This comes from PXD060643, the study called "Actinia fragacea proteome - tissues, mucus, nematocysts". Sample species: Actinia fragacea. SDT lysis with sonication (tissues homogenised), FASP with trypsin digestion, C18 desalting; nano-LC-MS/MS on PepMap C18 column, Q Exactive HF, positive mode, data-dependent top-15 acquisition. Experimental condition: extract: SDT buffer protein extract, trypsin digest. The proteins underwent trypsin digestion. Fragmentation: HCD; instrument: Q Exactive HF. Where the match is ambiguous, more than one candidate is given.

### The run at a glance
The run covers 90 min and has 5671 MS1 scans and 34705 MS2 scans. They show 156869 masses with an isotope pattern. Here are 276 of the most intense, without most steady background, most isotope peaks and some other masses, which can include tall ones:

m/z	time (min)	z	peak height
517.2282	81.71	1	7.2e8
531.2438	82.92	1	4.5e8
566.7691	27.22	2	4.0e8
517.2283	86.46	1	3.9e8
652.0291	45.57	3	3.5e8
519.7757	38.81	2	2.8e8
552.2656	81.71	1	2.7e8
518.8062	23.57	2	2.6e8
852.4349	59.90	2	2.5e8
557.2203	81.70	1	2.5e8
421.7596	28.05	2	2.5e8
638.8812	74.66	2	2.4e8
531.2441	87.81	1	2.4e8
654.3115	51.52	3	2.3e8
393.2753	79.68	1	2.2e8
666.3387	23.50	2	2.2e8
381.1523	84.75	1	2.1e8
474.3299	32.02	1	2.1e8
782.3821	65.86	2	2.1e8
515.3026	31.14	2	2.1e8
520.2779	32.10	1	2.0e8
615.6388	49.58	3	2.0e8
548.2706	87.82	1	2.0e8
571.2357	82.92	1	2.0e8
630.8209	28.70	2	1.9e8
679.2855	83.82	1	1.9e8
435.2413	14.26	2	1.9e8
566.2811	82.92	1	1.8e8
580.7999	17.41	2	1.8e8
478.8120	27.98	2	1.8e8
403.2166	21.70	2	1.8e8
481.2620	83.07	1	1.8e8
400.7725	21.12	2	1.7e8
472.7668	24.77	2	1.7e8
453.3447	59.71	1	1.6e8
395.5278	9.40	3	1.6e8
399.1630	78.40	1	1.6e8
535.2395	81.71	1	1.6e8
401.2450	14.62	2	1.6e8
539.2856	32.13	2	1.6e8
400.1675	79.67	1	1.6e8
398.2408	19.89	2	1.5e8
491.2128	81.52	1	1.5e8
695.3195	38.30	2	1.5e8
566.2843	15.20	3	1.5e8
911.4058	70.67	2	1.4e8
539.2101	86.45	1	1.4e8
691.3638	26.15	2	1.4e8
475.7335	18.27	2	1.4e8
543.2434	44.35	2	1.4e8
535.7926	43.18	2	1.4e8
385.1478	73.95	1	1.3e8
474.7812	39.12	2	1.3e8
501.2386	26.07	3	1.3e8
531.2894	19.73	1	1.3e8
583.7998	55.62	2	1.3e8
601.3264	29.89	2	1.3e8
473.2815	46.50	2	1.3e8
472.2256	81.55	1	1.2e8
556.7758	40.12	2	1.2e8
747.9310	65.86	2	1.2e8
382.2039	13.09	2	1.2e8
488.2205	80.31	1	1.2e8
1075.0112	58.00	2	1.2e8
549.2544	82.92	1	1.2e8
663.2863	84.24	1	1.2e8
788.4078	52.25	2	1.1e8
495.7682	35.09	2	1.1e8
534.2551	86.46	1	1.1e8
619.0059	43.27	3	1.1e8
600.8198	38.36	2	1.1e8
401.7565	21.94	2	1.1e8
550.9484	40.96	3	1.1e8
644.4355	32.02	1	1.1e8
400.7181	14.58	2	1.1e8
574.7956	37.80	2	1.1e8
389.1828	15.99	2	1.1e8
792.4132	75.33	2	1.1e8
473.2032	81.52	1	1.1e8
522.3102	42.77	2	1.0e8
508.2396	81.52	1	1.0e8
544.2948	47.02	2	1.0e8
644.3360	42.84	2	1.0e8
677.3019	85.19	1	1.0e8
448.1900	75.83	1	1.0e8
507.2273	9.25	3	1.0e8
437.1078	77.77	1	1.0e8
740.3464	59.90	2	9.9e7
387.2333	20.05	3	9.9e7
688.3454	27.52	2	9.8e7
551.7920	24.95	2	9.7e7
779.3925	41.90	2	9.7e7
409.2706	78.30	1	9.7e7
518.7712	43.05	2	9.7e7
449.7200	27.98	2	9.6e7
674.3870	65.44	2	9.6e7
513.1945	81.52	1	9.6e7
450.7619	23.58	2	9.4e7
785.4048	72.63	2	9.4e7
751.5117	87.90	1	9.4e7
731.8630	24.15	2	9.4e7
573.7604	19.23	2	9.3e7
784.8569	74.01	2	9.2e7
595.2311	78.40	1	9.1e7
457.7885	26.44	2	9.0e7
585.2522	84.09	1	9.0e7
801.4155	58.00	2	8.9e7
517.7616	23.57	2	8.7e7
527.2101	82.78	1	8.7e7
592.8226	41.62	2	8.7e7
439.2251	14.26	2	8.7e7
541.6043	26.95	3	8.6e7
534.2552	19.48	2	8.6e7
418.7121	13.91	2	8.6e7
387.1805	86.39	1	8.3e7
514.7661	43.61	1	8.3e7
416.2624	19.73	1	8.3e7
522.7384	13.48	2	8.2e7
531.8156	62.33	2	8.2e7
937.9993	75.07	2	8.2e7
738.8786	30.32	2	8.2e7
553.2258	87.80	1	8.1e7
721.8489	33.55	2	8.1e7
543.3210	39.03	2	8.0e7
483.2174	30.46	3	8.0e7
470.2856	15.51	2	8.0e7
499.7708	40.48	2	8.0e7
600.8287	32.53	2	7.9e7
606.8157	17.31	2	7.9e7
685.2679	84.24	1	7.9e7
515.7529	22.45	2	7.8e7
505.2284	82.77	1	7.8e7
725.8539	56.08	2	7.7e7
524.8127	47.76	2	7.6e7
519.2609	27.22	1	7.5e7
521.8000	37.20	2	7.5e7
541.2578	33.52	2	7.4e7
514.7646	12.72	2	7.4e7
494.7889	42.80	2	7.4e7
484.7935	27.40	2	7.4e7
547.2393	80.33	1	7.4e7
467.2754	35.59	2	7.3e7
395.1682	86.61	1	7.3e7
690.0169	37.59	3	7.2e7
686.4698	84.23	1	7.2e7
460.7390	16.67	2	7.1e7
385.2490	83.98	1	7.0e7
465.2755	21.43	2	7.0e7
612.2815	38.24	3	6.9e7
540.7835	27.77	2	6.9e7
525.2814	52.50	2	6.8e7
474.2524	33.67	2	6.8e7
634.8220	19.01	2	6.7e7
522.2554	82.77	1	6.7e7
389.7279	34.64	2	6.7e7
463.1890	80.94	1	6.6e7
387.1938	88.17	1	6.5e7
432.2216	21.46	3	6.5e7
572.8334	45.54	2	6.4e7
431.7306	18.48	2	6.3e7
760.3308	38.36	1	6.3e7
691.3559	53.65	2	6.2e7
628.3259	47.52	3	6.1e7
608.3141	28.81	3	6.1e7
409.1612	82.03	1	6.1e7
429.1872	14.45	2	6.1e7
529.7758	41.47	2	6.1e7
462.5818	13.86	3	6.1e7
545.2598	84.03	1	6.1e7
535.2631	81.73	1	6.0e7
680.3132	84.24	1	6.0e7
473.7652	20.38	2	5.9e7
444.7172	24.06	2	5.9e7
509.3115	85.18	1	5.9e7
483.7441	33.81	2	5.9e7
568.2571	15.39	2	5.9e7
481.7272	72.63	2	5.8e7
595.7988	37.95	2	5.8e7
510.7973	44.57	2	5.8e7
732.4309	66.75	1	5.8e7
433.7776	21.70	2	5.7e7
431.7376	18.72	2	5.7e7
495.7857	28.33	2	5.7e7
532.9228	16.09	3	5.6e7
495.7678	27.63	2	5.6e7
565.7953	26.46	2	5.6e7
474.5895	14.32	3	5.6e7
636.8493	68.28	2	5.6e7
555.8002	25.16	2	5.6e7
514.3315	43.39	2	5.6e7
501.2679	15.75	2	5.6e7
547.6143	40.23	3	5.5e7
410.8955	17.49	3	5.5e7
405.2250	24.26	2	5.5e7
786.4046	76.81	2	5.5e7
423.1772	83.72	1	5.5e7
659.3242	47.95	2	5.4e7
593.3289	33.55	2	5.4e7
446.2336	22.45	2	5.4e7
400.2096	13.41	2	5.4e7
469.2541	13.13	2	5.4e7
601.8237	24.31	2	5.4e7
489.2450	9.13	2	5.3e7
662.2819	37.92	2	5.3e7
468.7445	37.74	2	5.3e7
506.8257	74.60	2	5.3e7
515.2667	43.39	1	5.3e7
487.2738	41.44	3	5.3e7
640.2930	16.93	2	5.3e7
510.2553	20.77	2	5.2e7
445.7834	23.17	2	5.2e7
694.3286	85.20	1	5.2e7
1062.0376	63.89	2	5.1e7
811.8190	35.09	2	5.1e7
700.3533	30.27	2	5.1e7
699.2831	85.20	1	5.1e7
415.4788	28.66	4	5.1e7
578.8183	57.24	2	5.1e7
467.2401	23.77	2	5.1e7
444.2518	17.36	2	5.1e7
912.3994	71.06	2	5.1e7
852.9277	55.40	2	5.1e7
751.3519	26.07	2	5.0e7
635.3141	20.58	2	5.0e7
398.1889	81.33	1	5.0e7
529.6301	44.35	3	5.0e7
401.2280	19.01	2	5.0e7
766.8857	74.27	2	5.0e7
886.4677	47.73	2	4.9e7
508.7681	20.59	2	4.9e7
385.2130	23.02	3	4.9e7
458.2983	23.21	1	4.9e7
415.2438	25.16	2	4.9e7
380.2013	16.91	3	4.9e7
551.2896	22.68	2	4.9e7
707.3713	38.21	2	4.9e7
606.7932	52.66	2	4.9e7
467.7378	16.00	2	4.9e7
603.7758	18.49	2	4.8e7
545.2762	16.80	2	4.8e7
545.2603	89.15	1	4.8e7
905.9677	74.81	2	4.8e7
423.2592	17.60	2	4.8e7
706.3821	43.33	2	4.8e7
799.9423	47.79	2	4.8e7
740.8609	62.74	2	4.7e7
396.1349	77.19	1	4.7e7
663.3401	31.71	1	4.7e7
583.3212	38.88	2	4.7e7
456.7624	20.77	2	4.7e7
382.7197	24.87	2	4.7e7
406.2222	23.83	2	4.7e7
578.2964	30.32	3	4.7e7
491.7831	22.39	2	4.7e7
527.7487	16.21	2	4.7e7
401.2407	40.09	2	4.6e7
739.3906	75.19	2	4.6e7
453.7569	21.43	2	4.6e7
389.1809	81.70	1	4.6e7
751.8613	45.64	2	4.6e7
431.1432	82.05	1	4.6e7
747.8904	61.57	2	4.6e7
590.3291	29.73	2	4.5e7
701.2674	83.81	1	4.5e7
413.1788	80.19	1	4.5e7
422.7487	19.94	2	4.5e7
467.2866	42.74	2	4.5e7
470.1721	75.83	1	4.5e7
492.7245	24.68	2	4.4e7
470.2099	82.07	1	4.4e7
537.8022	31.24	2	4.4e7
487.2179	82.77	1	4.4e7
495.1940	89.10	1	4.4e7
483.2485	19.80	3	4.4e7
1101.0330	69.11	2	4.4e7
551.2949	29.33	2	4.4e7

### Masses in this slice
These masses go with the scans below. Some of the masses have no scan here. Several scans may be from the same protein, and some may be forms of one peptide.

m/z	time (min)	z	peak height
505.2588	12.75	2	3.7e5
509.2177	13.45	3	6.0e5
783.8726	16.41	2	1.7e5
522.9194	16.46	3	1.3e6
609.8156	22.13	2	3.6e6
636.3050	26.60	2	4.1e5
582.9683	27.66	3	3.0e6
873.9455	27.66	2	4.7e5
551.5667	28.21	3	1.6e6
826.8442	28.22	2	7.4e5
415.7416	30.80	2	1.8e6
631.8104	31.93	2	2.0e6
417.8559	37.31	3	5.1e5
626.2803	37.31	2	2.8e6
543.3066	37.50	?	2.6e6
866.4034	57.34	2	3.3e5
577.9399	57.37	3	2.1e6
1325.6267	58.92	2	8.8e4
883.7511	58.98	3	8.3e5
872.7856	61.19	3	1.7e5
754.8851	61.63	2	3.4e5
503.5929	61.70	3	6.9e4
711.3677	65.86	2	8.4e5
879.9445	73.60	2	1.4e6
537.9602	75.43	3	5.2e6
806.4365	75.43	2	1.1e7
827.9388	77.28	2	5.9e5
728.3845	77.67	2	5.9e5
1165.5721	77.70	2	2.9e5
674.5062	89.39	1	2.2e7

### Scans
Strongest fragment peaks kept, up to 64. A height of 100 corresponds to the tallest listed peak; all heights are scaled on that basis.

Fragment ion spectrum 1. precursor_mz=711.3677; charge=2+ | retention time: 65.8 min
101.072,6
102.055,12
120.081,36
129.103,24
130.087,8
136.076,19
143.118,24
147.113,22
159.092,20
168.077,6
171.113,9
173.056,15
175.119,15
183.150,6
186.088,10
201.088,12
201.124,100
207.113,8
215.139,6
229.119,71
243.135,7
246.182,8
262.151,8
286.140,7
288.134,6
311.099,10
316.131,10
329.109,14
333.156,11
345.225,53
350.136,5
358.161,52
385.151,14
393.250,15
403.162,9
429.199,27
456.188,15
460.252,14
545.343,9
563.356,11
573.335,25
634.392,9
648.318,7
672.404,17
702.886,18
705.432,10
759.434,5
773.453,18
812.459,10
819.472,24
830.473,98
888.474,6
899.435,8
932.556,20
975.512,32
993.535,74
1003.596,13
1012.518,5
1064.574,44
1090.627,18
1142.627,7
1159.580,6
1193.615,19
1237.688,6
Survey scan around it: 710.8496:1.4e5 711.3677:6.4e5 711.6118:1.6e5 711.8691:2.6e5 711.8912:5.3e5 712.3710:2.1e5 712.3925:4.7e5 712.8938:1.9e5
Proposed peptide: DLEAYGTVIDGLR
Chance of being right: 99%
Ion assignments:
a2	201.124
y8	830.473
y9	993.535
b2	229.119
y3	345.225
b3	358.161
y10	1064.574
b4	429.199
y5	573.335
internal GL-CO	143.118
Imm-Y	136.076
y11	1193.615
y7	773.453
y6	672.404
y1	175.119
internal DG	173.056
y4	460.252
Imm-E	102.055
internal EA	201.088
y8-H2O	812.459
internal GL	171.113
internal IDG	286.140
internal LE	243.135
internal LE-CO	215.139

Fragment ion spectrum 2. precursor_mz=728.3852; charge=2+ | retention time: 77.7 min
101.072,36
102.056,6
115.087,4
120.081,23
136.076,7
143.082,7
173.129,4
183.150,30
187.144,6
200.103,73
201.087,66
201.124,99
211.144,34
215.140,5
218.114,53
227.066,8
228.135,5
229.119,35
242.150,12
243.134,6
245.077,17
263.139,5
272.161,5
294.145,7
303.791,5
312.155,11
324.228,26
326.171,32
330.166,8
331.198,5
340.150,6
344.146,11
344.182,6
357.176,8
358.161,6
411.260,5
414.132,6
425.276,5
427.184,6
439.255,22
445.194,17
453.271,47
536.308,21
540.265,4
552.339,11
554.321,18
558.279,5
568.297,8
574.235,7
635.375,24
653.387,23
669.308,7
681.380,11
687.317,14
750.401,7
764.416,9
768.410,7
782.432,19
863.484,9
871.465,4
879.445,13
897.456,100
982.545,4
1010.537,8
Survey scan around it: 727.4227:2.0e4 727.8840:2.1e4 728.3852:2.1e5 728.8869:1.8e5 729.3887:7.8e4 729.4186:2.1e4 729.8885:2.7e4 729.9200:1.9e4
Proposed peptide: DIPILETVEDIQA
Chance of being right: 99%
Ion assignments:
a2	201.124
y2-H2O	200.103
y2-NH3	201.087
y2	218.114
internal PILE	453.271
Imm-Q	101.072
b2	229.119
b3	326.171
internal IPI	324.228
a6	653.387
b4	439.255
b7	782.432
internal PILET	554.321
internal TVED	445.194
internal ETV-H2O	312.155
b6	681.380
internal VED	344.146
b5	552.339
b8-H2O	863.484
b7-H2O	764.416
b9	1010.537
internal ETV	330.166
internal DIQ	357.176
internal EDI-H2O	340.150
internal LET	344.182
internal EDI	358.161
Imm-E	102.056
y3	331.198
a4	411.260
a9	982.545

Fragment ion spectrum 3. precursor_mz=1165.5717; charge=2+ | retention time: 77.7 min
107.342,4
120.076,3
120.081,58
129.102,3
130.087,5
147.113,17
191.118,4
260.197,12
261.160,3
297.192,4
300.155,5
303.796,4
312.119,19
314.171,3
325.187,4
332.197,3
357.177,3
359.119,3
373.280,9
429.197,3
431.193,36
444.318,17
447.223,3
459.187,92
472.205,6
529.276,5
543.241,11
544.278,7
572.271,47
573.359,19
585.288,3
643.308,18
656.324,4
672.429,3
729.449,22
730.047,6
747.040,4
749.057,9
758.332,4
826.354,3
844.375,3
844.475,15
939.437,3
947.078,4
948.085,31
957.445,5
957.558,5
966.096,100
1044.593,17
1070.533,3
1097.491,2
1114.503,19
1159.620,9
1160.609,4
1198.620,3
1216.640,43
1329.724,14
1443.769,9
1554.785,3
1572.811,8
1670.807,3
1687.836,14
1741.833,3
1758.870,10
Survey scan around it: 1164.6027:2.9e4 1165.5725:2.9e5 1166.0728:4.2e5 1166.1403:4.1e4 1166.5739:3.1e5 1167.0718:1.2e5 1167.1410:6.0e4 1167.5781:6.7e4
Proposed peptide: [Gln->pyro-Glu]-QEAFLADENLGDSLDGVEALIK
Chance of being right: 99%
Ion assignments:
b4	459.187
Imm-F	120.081
b5	572.271
y12	1216.640
a4	431.193
y7	729.449
b10	1114.503
b3	312.119
y5	573.359
b6	643.308
y10	1044.593
y1	147.113
y4	444.318
y8	844.475
y13	1329.724
y16	1687.836
y2	260.197
y17	1758.870
y3	373.280
y11	1159.620
y14	1443.769
y15	1572.811
a5	544.278
internal DENL	472.205
y9	957.558
y1-NH3	130.087
internal LAD	300.155
b7	758.332
y1-H2O	129.102
y17-NH3	1741.833
y16-NH3	1670.807
internal DEN	359.119
internal FLAD	447.223
internal ENL	357.177
internal LADE	429.197
internal EAL	314.171
y6	672.429
internal AFL	332.197
internal FL	261.160
y12-H2O	1198.620

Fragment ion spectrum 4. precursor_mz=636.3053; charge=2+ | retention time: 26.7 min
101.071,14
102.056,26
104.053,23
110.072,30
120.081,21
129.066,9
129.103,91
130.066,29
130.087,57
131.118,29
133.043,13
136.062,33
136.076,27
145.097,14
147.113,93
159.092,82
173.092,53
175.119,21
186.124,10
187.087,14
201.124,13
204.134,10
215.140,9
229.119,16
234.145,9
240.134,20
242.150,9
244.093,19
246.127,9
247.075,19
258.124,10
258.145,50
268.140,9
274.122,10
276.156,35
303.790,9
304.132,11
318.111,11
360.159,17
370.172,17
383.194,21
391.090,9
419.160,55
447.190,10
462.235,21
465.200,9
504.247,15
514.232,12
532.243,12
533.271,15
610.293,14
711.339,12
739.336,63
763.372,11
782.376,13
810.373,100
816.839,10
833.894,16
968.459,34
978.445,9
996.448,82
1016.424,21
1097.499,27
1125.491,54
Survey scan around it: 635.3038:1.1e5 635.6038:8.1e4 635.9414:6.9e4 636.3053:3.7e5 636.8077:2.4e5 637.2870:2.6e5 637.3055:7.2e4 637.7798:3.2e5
Proposed peptide: [Gln->pyro-Glu]-QREVNEAWEK
Chance of being right: 99%
Ion assignments:
b7	810.373
y1	147.113
y1-H2O	129.103
b8	996.448
Imm-W	159.092
b6	739.336
y1-NH3	130.087
b9	1125.491
y2-H2O	258.145
y2	276.156
a8	968.459
a9	1097.499
Imm-E	102.056
y3	462.235
internal NE	244.093
b6^2+	370.172
internal EV	229.119
y4	533.271
Imm-Q	101.071
b5	610.293
a7	782.376
internal EV-CO	201.124
a6	711.339
internal AW	258.124
b8-H2O	978.445
b2	268.140

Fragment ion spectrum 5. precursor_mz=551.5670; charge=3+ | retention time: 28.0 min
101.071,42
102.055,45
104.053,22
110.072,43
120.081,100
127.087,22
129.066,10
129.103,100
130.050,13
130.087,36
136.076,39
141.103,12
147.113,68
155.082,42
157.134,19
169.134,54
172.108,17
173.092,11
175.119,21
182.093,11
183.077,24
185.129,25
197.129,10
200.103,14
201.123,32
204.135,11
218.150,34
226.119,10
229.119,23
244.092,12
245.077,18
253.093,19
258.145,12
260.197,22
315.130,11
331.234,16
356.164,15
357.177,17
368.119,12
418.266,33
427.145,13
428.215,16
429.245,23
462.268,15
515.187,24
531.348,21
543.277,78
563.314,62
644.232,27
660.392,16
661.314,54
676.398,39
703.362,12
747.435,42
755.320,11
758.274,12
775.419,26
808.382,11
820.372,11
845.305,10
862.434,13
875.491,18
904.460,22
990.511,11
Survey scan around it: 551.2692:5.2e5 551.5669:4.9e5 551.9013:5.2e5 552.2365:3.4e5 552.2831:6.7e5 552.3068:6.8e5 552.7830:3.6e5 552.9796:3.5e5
Proposed peptide: HDDFENSFGAQEEK
Chance of being right: 99%
Ion assignments:
y1-H2O	129.103
Imm-F	120.081
y1	147.113
y6	661.314
Imm-E	102.055
Imm-H	110.072
Imm-Q	101.071
y1-NH3	130.087
b5	644.232
b4	515.187
b2	253.093
b3	368.119
y2-H2O	258.145
b6	758.274
y7	808.382
b7	845.305

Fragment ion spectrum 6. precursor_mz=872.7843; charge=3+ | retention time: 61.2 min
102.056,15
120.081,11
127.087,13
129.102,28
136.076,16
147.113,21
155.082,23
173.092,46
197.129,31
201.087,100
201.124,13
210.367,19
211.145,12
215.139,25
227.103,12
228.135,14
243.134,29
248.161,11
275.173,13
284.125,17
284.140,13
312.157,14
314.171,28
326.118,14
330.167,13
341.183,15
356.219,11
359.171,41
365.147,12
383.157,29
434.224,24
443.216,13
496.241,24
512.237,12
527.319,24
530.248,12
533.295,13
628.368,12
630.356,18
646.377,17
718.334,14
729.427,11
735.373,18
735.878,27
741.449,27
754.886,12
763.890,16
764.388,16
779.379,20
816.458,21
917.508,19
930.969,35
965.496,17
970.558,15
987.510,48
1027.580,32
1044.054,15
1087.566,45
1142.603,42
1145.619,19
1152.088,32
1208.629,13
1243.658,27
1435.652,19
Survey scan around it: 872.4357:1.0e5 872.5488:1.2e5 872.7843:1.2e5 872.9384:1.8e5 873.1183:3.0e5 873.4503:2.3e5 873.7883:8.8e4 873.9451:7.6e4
Proposed peptide: AEIESLLNAEDTGKDLTSVQNLQK
Chance of being right: 99%
Ion assignments:
b2	201.087
y18^2+	987.510
a2	173.092
y20^2+	1087.566
y17^2+	930.969
y21^2+	1152.088
b3	314.171
y1-H2O	129.102
y1	147.113
y7	816.458
y10	1145.619
y8	917.508
y5	630.356
y19^2+	1044.054
Imm-E	102.056
internal IES-H2O	312.157
y22^2+	1208.629
internal IES	330.167
b4	443.216
y2	275.173
b5-H2O	512.237
b5	530.248
y6	729.427

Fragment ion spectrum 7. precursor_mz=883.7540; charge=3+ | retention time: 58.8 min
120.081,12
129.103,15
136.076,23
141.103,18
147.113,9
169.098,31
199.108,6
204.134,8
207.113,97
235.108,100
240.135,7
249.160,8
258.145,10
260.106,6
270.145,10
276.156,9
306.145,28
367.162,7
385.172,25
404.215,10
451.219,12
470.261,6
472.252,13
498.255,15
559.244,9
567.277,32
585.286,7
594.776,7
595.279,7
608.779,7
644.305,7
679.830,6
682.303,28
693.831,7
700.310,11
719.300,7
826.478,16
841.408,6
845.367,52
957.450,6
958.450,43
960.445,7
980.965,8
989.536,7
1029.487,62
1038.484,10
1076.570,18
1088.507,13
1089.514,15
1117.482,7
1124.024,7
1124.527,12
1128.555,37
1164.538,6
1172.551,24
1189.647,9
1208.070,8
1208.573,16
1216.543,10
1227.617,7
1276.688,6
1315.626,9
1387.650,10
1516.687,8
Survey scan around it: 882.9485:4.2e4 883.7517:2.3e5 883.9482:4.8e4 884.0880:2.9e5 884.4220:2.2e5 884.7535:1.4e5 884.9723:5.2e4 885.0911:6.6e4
Proposed peptide: SFAPATDISDKEC[Carbamidomethyl]VVALYDYQEK
Chance of being right: 99%
Ion assignments:
b2	235.108
a2	207.113
y8	1029.487
y6	845.367
y7	958.450
y9	1128.555
y4	567.277
internal AP	169.098
b3	306.145
y5	682.303
internal PATD	385.172
y20^2+	1172.551
Imm-Y	136.076
internal AP-CO	141.103
y21^2+ iso1	1208.573
y1-H2O	129.103
internal PATDI	498.255
y18^2+	1088.507
Imm-F	120.081
y19^2+ iso1	1124.527
y11	1387.650
internal PAT	270.145
y3	404.215
y2-H2O	258.145
y2	276.156
y1	147.113
y21^2+	1208.070
y12	1516.687
y19^2+	1124.024
y10	1227.617
internal APA	240.135
internal PATDIS	585.286
internal C[Carbamidomethyl]V	260.106

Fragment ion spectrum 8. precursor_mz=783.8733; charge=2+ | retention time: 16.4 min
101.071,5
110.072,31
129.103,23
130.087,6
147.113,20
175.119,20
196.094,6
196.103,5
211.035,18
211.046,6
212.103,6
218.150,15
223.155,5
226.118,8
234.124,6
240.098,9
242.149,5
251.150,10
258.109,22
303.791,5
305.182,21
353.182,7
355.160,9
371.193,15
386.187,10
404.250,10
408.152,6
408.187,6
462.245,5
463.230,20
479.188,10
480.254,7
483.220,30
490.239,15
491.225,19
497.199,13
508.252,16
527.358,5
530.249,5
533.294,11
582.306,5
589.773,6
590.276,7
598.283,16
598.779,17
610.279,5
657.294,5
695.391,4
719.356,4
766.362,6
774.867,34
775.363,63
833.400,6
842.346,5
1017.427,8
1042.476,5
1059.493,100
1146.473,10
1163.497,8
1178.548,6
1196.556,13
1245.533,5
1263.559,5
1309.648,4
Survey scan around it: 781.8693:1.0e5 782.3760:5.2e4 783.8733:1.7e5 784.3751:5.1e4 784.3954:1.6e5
Proposed peptide: QEIHPENADEVSAK
Chance of being right: 99%
Ion assignments:
y10	1059.493
p-NH3^2+	775.363
p-H2O^2+	774.867
Imm-H	110.072
y1-H2O	129.103
b2	258.109
y3	305.182
y1	147.113
b4-NH3	491.225
y11^2+	598.779
b4	508.252
b4-H2O	490.239
b3	371.193
y2	218.150
y11	1196.556
y5	533.294
b10-NH3	1146.473
y4	404.250
internal IH	251.150
b2-H2O	240.098
b10	1163.497
b9-NH3	1017.427
a4	480.254
y11-H2O^2+ iso1	590.276
b3-H2O	353.182
y11-H2O^2+	589.773
y11-H2O	1178.548
y8	833.400
y1-NH3	130.087
internal IH-CO	223.155
y10-NH3	1042.476
b11-NH3	1245.533
a1	101.071
y10^2+	530.249
y12	1309.648
y7	719.356

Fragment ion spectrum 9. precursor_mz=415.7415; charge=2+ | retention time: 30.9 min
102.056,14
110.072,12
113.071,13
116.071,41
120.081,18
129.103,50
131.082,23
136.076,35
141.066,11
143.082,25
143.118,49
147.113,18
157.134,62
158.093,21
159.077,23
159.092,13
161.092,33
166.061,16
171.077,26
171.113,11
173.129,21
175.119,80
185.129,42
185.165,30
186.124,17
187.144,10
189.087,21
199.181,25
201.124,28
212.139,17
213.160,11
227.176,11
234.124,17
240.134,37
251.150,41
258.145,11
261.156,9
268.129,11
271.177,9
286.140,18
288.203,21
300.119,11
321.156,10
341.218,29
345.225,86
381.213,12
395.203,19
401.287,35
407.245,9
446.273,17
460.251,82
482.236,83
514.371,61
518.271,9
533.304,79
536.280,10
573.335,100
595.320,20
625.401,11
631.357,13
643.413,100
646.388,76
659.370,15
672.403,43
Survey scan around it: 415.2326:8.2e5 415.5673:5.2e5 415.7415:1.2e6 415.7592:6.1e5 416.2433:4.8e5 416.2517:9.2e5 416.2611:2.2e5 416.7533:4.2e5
Against scan 1, the neutral mass is about 591.25 Da lighter. The peaks in common include scan 1's y1, y3, y4, y5 and y6.
Proposed peptide: GTVIDGLR
Chance of being right: 99%
Ion assignments:
y5	573.335
y3	345.225
y4	460.251
y1	175.119
y6	672.403
b3-H2O	240.134
b2	159.077
a2	131.082
y1-NH3	158.093
y2	288.203
internal IDG	286.140
b3	258.145
b2-H2O	141.066
y2-NH3	271.177

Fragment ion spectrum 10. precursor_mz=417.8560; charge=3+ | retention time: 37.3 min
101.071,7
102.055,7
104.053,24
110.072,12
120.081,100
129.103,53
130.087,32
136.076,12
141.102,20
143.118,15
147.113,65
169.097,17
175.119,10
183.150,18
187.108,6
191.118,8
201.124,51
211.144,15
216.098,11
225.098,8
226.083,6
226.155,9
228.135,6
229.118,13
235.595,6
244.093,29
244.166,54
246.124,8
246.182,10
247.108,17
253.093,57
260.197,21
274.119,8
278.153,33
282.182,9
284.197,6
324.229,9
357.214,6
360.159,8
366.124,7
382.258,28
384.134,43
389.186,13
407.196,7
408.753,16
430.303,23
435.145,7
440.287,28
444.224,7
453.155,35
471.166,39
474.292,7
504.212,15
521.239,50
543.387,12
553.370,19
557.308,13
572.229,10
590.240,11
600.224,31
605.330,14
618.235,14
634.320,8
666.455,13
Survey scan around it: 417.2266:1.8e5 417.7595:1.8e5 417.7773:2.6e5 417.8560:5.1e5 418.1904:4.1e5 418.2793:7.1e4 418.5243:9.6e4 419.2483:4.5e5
Proposed peptide: DHMSFINEMK
Chance of being right: 99%
Ion assignments:
Imm-F	120.081
y1	147.113
b2	253.093
y1-H2O	129.103
y4	521.239
b3	384.134
b4	471.166
b4-H2O	453.155
y2	278.153
y1-NH3	130.087
b5-H2O	600.224
internal NE	244.093
Imm-M	104.053
y4-NH3	504.212
b5	618.235
y3-H2O	389.186
Imm-H	110.072
a5	590.240
internal NE-CO	216.098
y5	634.320
a2	225.098
b3-H2O	366.124
y3	407.196
Imm-E	102.055
internal NE-H2O	226.083
internal IN	228.135

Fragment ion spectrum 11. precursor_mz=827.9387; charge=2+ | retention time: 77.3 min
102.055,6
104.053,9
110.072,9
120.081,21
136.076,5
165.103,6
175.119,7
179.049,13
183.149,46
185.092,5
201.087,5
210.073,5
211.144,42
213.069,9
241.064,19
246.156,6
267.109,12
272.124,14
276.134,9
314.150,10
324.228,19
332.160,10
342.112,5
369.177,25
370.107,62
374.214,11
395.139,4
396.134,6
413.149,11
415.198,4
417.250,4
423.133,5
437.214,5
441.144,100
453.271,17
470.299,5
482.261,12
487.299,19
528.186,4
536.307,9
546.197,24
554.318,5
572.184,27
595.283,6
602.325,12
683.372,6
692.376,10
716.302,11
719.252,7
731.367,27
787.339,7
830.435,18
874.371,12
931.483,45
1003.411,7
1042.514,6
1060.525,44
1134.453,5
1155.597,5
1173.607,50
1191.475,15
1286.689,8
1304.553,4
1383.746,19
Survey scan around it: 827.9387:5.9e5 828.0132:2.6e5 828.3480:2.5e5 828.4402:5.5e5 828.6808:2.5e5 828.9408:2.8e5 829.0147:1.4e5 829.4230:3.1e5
Proposed peptide: [Carbamyl]-DIPILETVEDIQAR
Chance of being right: 85%
Ion assignments:
y10	1173.607
y8	931.483
y9	1060.525
y6	731.367
b3	369.177
internal IPI	324.228
y4	487.299
y12	1383.746
y7	830.435
internal PILE	453.271
b2	272.124
y5	602.325
b4	482.261
y3	374.214
y12^2+	692.376
y11	1286.689
y1	175.119
Imm-E	102.055
y9-H2O	1042.514
y2	246.156
y12-H2O^2+	683.372
internal PILET	554.318
y10-H2O	1155.597

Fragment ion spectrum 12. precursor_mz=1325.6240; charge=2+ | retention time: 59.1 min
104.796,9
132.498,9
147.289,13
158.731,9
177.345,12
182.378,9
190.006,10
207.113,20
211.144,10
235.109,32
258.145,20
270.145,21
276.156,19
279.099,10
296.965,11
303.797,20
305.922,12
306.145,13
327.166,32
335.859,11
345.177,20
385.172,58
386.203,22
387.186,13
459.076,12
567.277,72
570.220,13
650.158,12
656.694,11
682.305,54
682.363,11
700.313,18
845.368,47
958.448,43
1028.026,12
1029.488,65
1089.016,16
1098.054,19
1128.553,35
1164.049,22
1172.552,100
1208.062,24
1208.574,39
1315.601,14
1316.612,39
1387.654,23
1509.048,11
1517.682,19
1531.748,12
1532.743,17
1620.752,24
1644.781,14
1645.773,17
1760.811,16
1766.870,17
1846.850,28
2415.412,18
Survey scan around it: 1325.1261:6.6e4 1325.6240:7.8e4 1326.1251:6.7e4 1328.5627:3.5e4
Proposed peptide: SFAPATDISDKEC[Carbamidomethyl]VVALYDYQEK isolated at M+1
Chance of being right: 99%
Ion assignments:
y20^2+	1172.552
y4	567.277
y8	1029.488
internal PATD	385.172
y5	682.305
y6	845.368
y7	958.448
p-NH3^2+	1316.612
y21^2+ iso1	1208.574
y9	1128.553
b2	235.109
y15	1846.850
b15	1620.752
y21^2+	1208.062
y11	1387.654
y20-NH3^2+	1164.049
y3-H2O	386.203
internal PAT	270.145
y2-H2O	258.145
a2	207.113
y2	276.156
y13 iso1	1645.773
y13	1644.781
internal YDYQ	570.220
b3	306.145
y3-NH3	387.186
internal YD	279.099

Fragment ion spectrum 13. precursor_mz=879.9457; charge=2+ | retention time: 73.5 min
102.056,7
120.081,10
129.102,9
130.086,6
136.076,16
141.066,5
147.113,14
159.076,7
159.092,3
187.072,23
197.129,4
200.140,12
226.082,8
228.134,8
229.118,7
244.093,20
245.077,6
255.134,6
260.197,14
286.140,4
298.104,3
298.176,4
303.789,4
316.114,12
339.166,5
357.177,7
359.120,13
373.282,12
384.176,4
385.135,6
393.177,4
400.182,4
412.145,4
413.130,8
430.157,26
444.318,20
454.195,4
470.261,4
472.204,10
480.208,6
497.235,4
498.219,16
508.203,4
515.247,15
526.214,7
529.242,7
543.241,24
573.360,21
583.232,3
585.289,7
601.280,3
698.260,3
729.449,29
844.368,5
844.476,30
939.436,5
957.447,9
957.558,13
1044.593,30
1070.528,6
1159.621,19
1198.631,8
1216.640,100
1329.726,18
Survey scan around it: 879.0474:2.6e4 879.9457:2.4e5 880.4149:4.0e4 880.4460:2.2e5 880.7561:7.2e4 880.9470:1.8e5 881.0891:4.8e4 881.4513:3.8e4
Relative to scan 3, the neutral mass is about 571.25 Da lighter. Shared peaks include scan 3's y5, y7, y8, y9, y10, y11, y12 and y13. Shifted by that mass: that scan's b10 to 543.241 (b5 here).
Proposed peptide: ADENLGDSLDGVEALIK
Chance of being right: 99%
Ion assignments:
y12	1216.640
y10	1044.593
y8	844.476
y7	729.449
b4	430.157
b5	543.241
b2	187.072
y5	573.360
y4	444.318
internal EN	244.093
y11	1159.621
y13	1329.726
a5	515.247
y1	147.113
y2	260.197
internal DEN	359.120
y9	957.558
b3	316.114
internal NL-CO	200.140
y3	373.282
internal DENL	472.204
y1-H2O	129.102
internal NL	228.134
b4-NH3	413.130
internal EN-H2O	226.082
y12-H2O	1198.631
Imm-E	102.056
a2	159.076
b5-NH3	526.214
internal LD	229.118
internal ENL	357.177
internal DE	245.077
y1-NH3	130.086
internal ENL-H2O	339.166
b4-H2O	412.145
internal NLGD	400.182
internal LGD	286.140
b6-NH3	583.232
b3-H2O	298.104
b7-NH3	698.260

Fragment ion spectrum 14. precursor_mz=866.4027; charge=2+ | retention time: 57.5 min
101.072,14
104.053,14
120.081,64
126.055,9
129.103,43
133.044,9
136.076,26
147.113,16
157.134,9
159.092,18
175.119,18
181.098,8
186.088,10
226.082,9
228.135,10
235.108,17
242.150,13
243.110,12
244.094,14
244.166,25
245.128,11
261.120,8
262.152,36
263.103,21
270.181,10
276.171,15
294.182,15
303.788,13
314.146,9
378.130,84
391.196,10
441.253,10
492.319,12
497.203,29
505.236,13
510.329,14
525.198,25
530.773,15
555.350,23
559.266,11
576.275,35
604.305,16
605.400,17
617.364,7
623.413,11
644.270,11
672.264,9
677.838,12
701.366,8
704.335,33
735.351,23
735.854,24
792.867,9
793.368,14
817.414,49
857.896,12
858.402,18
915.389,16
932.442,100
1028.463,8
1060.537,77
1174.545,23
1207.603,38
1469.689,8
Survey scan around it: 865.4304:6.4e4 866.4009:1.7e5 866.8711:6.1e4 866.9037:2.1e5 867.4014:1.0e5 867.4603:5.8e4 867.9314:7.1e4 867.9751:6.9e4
Proposed peptide: FDDFFKDLQANESR
Chance of being right: 99%
Ion assignments:
y8	932.442
b3	378.130
y9	1060.537
Imm-F	120.081
y7	817.414
y10	1207.603
y2	262.152
y5	576.275
y6	704.335
a4	497.203
b4	525.198
y12^2+ iso1	735.854
y12^2+	735.351
b2	263.103
p-NH3^2+ iso1	858.402
y1	175.119
a2	235.108
y10^2+	604.305
b7	915.389
y9^2+	530.773
internal FK	276.171
Imm-Q	101.072
y13^2+ iso1	793.368
internal NE	244.094
internal LQ	242.150
y4	505.236
p-NH3^2+	857.896
y11^2+	677.838
a5	644.270
y2-NH3	245.128
internal AN	186.088
y3	391.196
y13^2+	792.867
b5	672.264
internal NE-H2O	226.082
internal QAN	314.146
y12	1469.689
b8	1028.463

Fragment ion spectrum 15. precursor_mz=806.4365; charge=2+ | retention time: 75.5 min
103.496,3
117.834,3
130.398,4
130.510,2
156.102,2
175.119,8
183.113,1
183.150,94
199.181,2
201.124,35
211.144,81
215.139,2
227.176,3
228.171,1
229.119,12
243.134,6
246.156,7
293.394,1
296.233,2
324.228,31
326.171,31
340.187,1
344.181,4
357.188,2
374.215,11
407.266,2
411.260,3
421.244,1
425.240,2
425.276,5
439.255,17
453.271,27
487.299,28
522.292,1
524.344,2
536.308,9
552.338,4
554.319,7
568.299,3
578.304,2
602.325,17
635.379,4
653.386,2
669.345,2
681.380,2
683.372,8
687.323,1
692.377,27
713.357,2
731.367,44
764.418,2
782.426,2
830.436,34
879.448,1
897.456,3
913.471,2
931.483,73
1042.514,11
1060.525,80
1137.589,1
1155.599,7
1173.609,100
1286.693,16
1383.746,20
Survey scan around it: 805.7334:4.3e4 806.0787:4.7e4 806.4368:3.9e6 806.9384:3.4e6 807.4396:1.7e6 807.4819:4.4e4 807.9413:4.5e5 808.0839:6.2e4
Compared with scan 11, the neutral mass is about 43.00 Da lighter. Recurring here: that scan's y6, y7, y8, y9, y10, y11, y12 and y12^2+. Moved by the same mass: scan 11's b2 to 229.119, b3 to 326.171, b4 to 439.255.
Proposed peptide: DIPILETVEDIQAR
Chance of being right: 99%
Ion assignments:
y10	1173.609
internal IP-CO	183.150
internal IP	211.144
y9	1060.525
y8	931.483
y6	731.367
a2	201.124
y7	830.436
internal IPI	324.228
b3	326.171
y4	487.299
internal PILE	453.271
y12^2+	692.377
y12	1383.746
b4	439.255
y5	602.325
y11	1286.693
b2	229.119
y3	374.215
y9-H2O	1042.514
y12-H2O^2+	683.372
y1	175.119
y2	246.156
y10-H2O	1155.599
internal PILET	554.319
internal LE	243.134
b5	552.338
internal LET	344.181
a4	411.260
internal IL	227.176
y8-H2O	913.471
y10-H2O^2+	578.304
a6	653.386
internal IL-CO	199.181
internal LE-CO	215.139
a5	524.344
b7	782.426
b7-H2O	764.418
y6-H2O	713.357
y3-NH3	357.188
b6	681.380
b4-H2O	421.244

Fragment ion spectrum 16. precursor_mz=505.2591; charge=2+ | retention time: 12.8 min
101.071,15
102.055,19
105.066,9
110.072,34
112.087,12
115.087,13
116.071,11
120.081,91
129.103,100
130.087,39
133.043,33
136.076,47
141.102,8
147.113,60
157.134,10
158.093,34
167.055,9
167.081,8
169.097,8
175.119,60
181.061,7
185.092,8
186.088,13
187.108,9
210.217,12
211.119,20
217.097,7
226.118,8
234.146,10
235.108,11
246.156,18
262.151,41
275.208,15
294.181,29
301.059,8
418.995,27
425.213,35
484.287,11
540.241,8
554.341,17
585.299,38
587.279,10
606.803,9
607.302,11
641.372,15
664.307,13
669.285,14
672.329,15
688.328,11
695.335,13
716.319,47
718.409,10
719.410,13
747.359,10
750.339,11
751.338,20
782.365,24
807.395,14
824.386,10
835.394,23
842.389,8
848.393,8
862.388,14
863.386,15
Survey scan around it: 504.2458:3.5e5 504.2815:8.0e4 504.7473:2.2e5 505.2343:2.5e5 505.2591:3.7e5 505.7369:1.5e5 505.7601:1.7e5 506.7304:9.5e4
Proposed peptide: ARLEDSYR
Chance of being right: 99%
Ion assignments:
y1	175.119
Imm-Y	136.076
b5	585.299
y3	425.213
y1-NH3	158.093
y6	782.365
b7	835.394
b2-NH3	211.119
Imm-E	102.055
b6	672.329
y5	669.285
a7	807.395
Imm-R-NH3	112.087
y4	540.241

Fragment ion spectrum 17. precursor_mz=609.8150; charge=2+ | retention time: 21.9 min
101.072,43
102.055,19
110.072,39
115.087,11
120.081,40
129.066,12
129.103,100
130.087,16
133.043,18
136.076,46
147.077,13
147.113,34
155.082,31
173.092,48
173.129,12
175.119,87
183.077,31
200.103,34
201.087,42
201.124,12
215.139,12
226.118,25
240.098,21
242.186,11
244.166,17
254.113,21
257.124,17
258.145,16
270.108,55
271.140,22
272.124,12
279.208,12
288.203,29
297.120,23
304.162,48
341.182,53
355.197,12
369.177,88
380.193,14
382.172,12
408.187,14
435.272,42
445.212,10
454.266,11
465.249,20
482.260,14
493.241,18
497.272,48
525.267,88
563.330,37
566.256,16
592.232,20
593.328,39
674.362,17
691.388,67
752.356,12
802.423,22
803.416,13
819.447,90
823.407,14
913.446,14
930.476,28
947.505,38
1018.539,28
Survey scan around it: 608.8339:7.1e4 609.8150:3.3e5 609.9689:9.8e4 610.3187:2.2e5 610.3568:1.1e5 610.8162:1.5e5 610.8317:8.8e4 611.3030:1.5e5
Proposed peptide: EAAQQQQFIR
Chance of being right: 99%
Ion assignments:
y6	819.447
y1	175.119
y5	691.388
a2	173.092
Imm-Q	101.072
y3	435.272
b2	201.087
Imm-F	120.081
y7	947.505
y4	563.330
b2-H2O	183.077
y2	288.203
y7-NH3	930.476
y8	1018.539
internal AAQ	271.140
y6-NH3	802.423
b3-H2O	254.113
a1	102.055
y5-NH3	674.362
b3	272.124
b4-H2O	382.172

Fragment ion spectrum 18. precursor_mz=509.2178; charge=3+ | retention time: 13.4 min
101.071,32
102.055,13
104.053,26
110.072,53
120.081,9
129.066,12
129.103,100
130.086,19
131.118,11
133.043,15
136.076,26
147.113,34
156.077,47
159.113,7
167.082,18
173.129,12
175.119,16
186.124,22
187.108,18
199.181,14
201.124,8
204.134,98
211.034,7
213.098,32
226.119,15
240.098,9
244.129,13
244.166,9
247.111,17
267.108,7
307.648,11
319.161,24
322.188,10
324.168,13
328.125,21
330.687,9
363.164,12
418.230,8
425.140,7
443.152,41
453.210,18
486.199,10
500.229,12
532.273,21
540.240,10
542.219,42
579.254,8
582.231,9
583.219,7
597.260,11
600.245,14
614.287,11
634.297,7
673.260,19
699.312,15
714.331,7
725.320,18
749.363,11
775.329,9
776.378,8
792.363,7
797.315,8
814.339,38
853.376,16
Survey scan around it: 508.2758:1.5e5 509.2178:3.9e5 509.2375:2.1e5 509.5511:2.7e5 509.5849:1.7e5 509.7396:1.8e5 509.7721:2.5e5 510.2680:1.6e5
Proposed peptide: SVHESGQQMVDDGH
Chance of being right: 99%
Ion assignments:
Imm-H	110.072
y1	156.077
y5	542.219
y4	443.152
y2	213.098
Imm-Q	101.071
Imm-M	104.053
y3	328.125
y6	673.260
b2	187.108
b7	725.320
b4	453.210
b8	853.376
Imm-E	102.055
b3	324.168
b7^2+	363.164
b6	597.260
b5	540.240
b6-H2O	579.254
y4-H2O	425.140
a2	159.113

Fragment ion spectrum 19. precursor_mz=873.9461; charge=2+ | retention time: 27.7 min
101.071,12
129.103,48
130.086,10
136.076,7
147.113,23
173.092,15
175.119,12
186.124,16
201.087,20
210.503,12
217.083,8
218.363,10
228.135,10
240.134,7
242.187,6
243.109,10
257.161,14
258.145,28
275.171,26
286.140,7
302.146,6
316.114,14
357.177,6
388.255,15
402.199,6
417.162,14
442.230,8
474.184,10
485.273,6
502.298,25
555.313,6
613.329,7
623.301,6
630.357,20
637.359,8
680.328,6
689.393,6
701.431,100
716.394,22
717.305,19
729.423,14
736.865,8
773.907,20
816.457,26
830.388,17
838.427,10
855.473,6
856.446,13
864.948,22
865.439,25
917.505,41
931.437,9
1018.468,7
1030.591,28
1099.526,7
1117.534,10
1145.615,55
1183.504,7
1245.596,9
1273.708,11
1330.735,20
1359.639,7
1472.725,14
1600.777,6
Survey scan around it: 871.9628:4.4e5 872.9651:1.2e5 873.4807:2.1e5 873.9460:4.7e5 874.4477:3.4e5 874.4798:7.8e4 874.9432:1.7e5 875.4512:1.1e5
Relative to scan 6, the neutral mass is about 869.45 Da lighter. The peaks in common include scan 6's b2, y1, y2, y5, y6, y7, y8 and y10. Shifted by that mass, divided by the ion's charge: scan 6's y22^2+ to 773.907 (y14^2+ here).
Proposed peptide: AEDTGKDLTSVQNLQK
Chance of being right: 99%
Ion assignments:
y10	1145.615
y1-H2O	129.103
y8	917.505
y9	1030.591
y2-NH3	258.145
y2	275.171
y7	816.457
y4	502.298
p-NH3^2+	865.439
y1	147.113
y13^2+	716.394
p-H2O^2+	864.948
y5	630.357
y14^2+	773.907
b2	201.087
y12	1330.735
b7	717.305
b8	830.388
internal GK	186.124
a2	173.092
y3	388.255
b3	316.114
b4	417.162
y2-H2O	257.161
y6	729.423
b14	1472.725
Imm-Q	101.071
y11	1273.708
b5	474.184
y1-NH3	130.086
y15^2+	838.427
internal QN	243.109
internal VQ	228.135
b11	1117.534
b9	931.437
b12	1245.596
b14^2+	736.865
internal DT	217.083
y11^2+	637.359
b10	1018.468
b13	1359.639
y5-NH3	613.329
b11-H2O	1099.526
b12^2+	623.301
y4-NH3	485.273
internal DTGK	402.199
b15	1600.777
b13^2+	680.328

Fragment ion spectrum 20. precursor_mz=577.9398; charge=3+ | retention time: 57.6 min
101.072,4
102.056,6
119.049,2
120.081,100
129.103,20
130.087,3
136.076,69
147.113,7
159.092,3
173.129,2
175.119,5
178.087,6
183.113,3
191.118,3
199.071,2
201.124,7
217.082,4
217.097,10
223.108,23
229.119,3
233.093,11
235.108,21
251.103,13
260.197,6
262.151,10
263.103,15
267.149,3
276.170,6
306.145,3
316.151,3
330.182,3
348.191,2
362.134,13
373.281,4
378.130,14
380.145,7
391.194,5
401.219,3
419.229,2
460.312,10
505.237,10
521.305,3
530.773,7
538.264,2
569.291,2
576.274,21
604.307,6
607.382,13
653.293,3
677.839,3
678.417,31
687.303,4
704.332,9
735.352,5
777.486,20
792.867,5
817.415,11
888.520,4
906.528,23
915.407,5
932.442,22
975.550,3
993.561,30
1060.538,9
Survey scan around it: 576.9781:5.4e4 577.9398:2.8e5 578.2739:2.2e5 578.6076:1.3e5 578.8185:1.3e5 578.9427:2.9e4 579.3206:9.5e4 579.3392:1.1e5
The same neutral mass as scan 14, in a different charge state and at about the same time. Shared peaks include that scan's y7, y8, y9, y9^2+, y10^2+, y11^2+, y12^2+ and y13^2+.
Proposed peptide: FDDFFKDLQANESR
Chance of being right: 99%
Ion assignments:
Imm-F	120.081
y8	932.442
a2	235.108
y5	576.274
b2	263.103
b3	378.130
y7	817.415
y4	505.237
y2	262.151
y6	704.332
y9	1060.538
y9^2+	530.773
internal DL-CO	201.124
internal FK	276.170
Imm-E	102.056
y10^2+	604.307
y13^2+	792.867
y12^2+	735.352
y1	175.119
y3	391.194
Imm-Q	101.072
y6-NH3	687.303
internal ES	217.082
y11^2+	677.839
internal DL	229.119
internal ES-H2O	199.071
internal DFFK	538.264
Probably mixed in: YSEVAFSLLK, charge 2, m/z 578.82; its peaks: y1 147.113, b2 251.103, y2 260.197, y3 373.281, b3 380.145, y4 460.312, y5 607.382, y6 678.417, y7 777.486, y8 906.528, y9 993.561

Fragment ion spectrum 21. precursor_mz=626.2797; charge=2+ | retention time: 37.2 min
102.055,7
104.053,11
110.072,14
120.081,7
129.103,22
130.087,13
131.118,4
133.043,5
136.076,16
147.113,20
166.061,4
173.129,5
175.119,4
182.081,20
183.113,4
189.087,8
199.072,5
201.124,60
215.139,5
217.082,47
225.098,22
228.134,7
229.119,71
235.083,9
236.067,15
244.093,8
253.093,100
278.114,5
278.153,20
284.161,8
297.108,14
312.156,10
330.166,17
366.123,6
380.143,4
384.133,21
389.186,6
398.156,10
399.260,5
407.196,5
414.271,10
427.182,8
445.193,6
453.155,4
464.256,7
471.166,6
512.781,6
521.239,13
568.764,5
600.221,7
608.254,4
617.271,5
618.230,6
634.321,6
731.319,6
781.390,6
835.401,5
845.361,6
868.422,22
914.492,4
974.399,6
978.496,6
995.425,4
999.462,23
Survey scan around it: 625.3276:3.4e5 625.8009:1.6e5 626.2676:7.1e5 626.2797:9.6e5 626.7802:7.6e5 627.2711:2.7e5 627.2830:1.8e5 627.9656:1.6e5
Same neutral mass as scan 10, in a different charge state and at about the same time. Recurring here: scan 10's b3, b4, b5, y1, y2, y3, y4 and y5.
Proposed peptide: DHMSFINEMK
Chance of being right: 99%
Ion assignments:
b2	253.093
y8	999.462
a2	225.098
y7	868.422
y1-H2O	129.103
b3	384.133
y1	147.113
y2	278.153
Imm-H	110.072
y1-NH3	130.087
y4	521.239
Imm-M	104.053
b2-H2O	235.083
internal NE	244.093
internal IN	228.134
Imm-F	120.081
b5-H2O	600.221
Imm-E	102.055
b3-H2O	366.123
b8	974.399
b5	618.230
b7	845.361
b6	731.319
b4	471.166
y3-H2O	389.186
y5	634.321
y6	781.390
y9^2+	568.764
y3	407.196
p-H2O^2+	617.271
b4-H2O	453.155

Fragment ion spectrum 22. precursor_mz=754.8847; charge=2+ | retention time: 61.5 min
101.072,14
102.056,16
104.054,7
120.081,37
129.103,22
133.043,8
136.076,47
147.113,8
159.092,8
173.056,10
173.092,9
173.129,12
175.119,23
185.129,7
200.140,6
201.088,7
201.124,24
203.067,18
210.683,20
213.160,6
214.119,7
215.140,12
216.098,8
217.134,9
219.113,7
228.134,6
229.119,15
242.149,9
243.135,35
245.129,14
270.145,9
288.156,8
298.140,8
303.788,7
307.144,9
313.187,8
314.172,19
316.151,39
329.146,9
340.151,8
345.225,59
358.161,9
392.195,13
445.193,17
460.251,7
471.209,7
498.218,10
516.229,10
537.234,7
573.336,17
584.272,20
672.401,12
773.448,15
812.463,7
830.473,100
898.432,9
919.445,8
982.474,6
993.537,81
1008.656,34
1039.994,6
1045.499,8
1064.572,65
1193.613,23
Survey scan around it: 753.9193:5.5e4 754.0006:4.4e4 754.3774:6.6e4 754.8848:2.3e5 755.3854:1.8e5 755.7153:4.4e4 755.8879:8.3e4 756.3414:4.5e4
Against scan 1, the neutral mass is about 87.03 Da heavier. Shared peaks include that scan's y4, y5, y6, y7, y8, y9, y10 and y11. Moved by the same mass: scan 1's b2 to 316.151 (b3 here), b3 to 445.193 (b4 here), b4 to 516.229 (b5 here).
Proposed peptide: SDLEAYGTVIDGLR
Chance of being right: 99%
Ion assignments:
y8	830.473
y9	993.537
y10	1064.572
y3	345.225
Imm-Y	136.076
b3	316.151
internal LE	243.135
internal TV	201.124
y1	175.119
y11	1193.613
internal LEA	314.172
b2	203.067
b4	445.193
y5	573.336
Imm-E	102.056
y7	773.448
internal DL	229.119
y6	672.401
internal LE-CO	215.140
internal TV-CO	173.129
b5	516.229
b5-H2O	498.218
internal DG	173.056
internal DLE	358.161
internal EA-CO	173.092
b3-H2O	298.140
a3	288.156
internal DLE-H2O	340.151
internal EA	201.088
y4	460.251
y8-H2O	812.463
internal VI	213.160

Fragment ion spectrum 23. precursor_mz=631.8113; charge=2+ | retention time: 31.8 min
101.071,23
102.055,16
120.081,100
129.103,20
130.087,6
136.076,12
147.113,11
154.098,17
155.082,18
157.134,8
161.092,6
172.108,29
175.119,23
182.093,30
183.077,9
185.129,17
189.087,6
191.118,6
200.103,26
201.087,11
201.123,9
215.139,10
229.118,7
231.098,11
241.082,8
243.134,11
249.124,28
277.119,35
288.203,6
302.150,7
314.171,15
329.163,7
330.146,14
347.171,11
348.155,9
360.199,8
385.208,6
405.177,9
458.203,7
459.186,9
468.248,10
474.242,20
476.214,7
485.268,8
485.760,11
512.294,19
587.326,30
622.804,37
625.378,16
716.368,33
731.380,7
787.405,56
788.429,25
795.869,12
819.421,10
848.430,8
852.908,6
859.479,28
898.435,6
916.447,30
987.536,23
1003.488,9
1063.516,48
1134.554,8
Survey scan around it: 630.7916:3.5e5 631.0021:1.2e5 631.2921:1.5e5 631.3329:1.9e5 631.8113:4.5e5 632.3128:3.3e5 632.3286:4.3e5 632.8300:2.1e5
Proposed peptide: QAFEAELNANR
Chance of being right: 99%
Ion assignments:
Imm-F	120.081
y7	787.405
y9	1063.516
p-H2O^2+	622.804
internal FE	277.119
y6	716.368
b2-H2O	182.093
y5	587.326
y8	916.447
a2	172.108
internal FE-CO	249.124
b2	200.103
a1	101.071
y1	175.119
y4	474.242
Imm-E	102.055
internal AEL	314.171
b3-NH3	330.146
b3	347.171
internal EA	201.087
internal EL	243.134
internal EL-CO	215.139
b2-NH3	183.077
internal AFE	348.155
b4-NH3	459.186
y10	1134.554
y3	360.199
b4-H2O	458.203
b3-H2O	329.163
b4	476.214
y8-H2O	898.435

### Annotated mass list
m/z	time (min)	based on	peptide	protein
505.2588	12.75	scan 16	ARLEDSYR	Spectrin alpha chain, non-erythrocytic 1-like (A0A6P8J9G7)
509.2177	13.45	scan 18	SVHESGQQMVDDGH	Spectrin alpha chain, non-erythrocytic 1-like (A0A6P8J9G7)
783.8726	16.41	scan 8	QEIHPENADEVSAK	Spectrin alpha chain, non-erythrocytic 1-like (A0A6P8J9G7)
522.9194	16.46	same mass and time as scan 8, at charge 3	QEIHPENADEVSAK	Spectrin alpha chain, non-erythrocytic 1-like (A0A6P8J9G7)
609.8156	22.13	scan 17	EAAQQQQFIR	Spectrin alpha chain, non-erythrocytic 1-like (A0A6P8J9G7)
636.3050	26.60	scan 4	[Gln->pyro-Glu]-QREVNEAWEK	Spectrin alpha chain, non-erythrocytic 1-like (A0A6P8J9G7)
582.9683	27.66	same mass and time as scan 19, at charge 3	AEDTGKDLTSVQNLQK	Spectrin alpha chain, non-erythrocytic 1-like (A0A6P8J9G7)
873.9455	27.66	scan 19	AEDTGKDLTSVQNLQK	Spectrin alpha chain, non-erythrocytic 1-like (A0A6P8J9G7)
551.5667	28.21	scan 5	HDDFENSFGAQEEK	Spectrin alpha chain, non-erythrocytic 1-like (A0A6P8J9G7)
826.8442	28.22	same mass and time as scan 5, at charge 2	HDDFENSFGAQEEK	Spectrin alpha chain, non-erythrocytic 1-like (A0A6P8J9G7)
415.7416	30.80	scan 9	GTVIDGLR	Spectrin alpha chain, non-erythrocytic 1-like (A0A6P8J9G7)
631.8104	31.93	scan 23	QAFEAELNANR	Spectrin alpha chain, non-erythrocytic 1-like (A0A6P8J9G7)
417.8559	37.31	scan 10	DHMSFINEMK	Spectrin alpha chain, non-erythrocytic 1-like (A0A6P8J9G7)
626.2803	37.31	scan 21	DHMSFINEMK	Spectrin alpha chain, non-erythrocytic 1-like (A0A6P8J9G7)
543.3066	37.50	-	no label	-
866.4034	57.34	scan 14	FDDFFKDLQANESR	Spectrin alpha chain, non-erythrocytic 1-like (A0A6P8J9G7)
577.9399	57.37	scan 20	FDDFFKDLQANESR	Spectrin alpha chain, non-erythrocytic 1-like (A0A6P8J9G7)
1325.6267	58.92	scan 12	SFAPATDISDKEC[Carbamidomethyl]VVALYDYQEK isolated at M+1	Spectrin alpha chain, non-erythrocytic 1-like (A0A6P8J9G7)
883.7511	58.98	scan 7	SFAPATDISDKEC[Carbamidomethyl]VVALYDYQEK	Spectrin alpha chain, non-erythrocytic 1-like (A0A6P8J9G7)
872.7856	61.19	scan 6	AEIESLLNAEDTGKDLTSVQNLQK	Spectrin alpha chain, non-erythrocytic 1-like (A0A6P8J9G7)
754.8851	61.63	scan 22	SDLEAYGTVIDGLR	Spectrin alpha chain, non-erythrocytic 1-like (A0A6P8J9G7)
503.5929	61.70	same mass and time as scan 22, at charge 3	SDLEAYGTVIDGLR	Spectrin alpha chain, non-erythrocytic 1-like (A0A6P8J9G7)
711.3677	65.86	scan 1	DLEAYGTVIDGLR	Spectrin alpha chain, non-erythrocytic 1-like (A0A6P8J9G7)
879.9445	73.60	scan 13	ADENLGDSLDGVEALIK	Spectrin alpha chain, non-erythrocytic 1-like (A0A6P8J9G7)
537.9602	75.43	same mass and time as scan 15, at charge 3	DIPILETVEDIQAR	Spectrin alpha chain, non-erythrocytic 1-like (A0A6P8J9G7)
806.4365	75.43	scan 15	DIPILETVEDIQAR	Spectrin alpha chain, non-erythrocytic 1-like (A0A6P8J9G7)
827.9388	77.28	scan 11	[Carbamyl]-DIPILETVEDIQAR	Spectrin alpha chain, non-erythrocytic 1-like (A0A6P8J9G7)
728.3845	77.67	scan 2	DIPILETVEDIQA	Spectrin alpha chain, non-erythrocytic 1-like (A0A6P8J9G7)
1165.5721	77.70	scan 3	[Gln->pyro-Glu]-QEAFLADENLGDSLDGVEALIK	Spectrin alpha chain, non-erythrocytic 1-like (A0A6P8J9G7)
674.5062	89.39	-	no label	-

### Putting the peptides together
- Scans 1, 2, 3, 4, 5, 6, 7, 8, 9, 10, 11, 12, 13, 14, 15, 16, 17, 18, 19, 20, 21, 22 and 23: 19 peptides of Spectrin alpha chain, non-erythrocytic 1-like (LOC116308157, A0A6P8J9G7, Actinia tenebrosa). These scans cover residues 8-21, 194-207, 233-242, 325-338, 358-365, 375-384, 489-510, 512-525, 618-628, 679-688, 698-721, 845-858, 940-953 and 961-983 of its 2414 residues.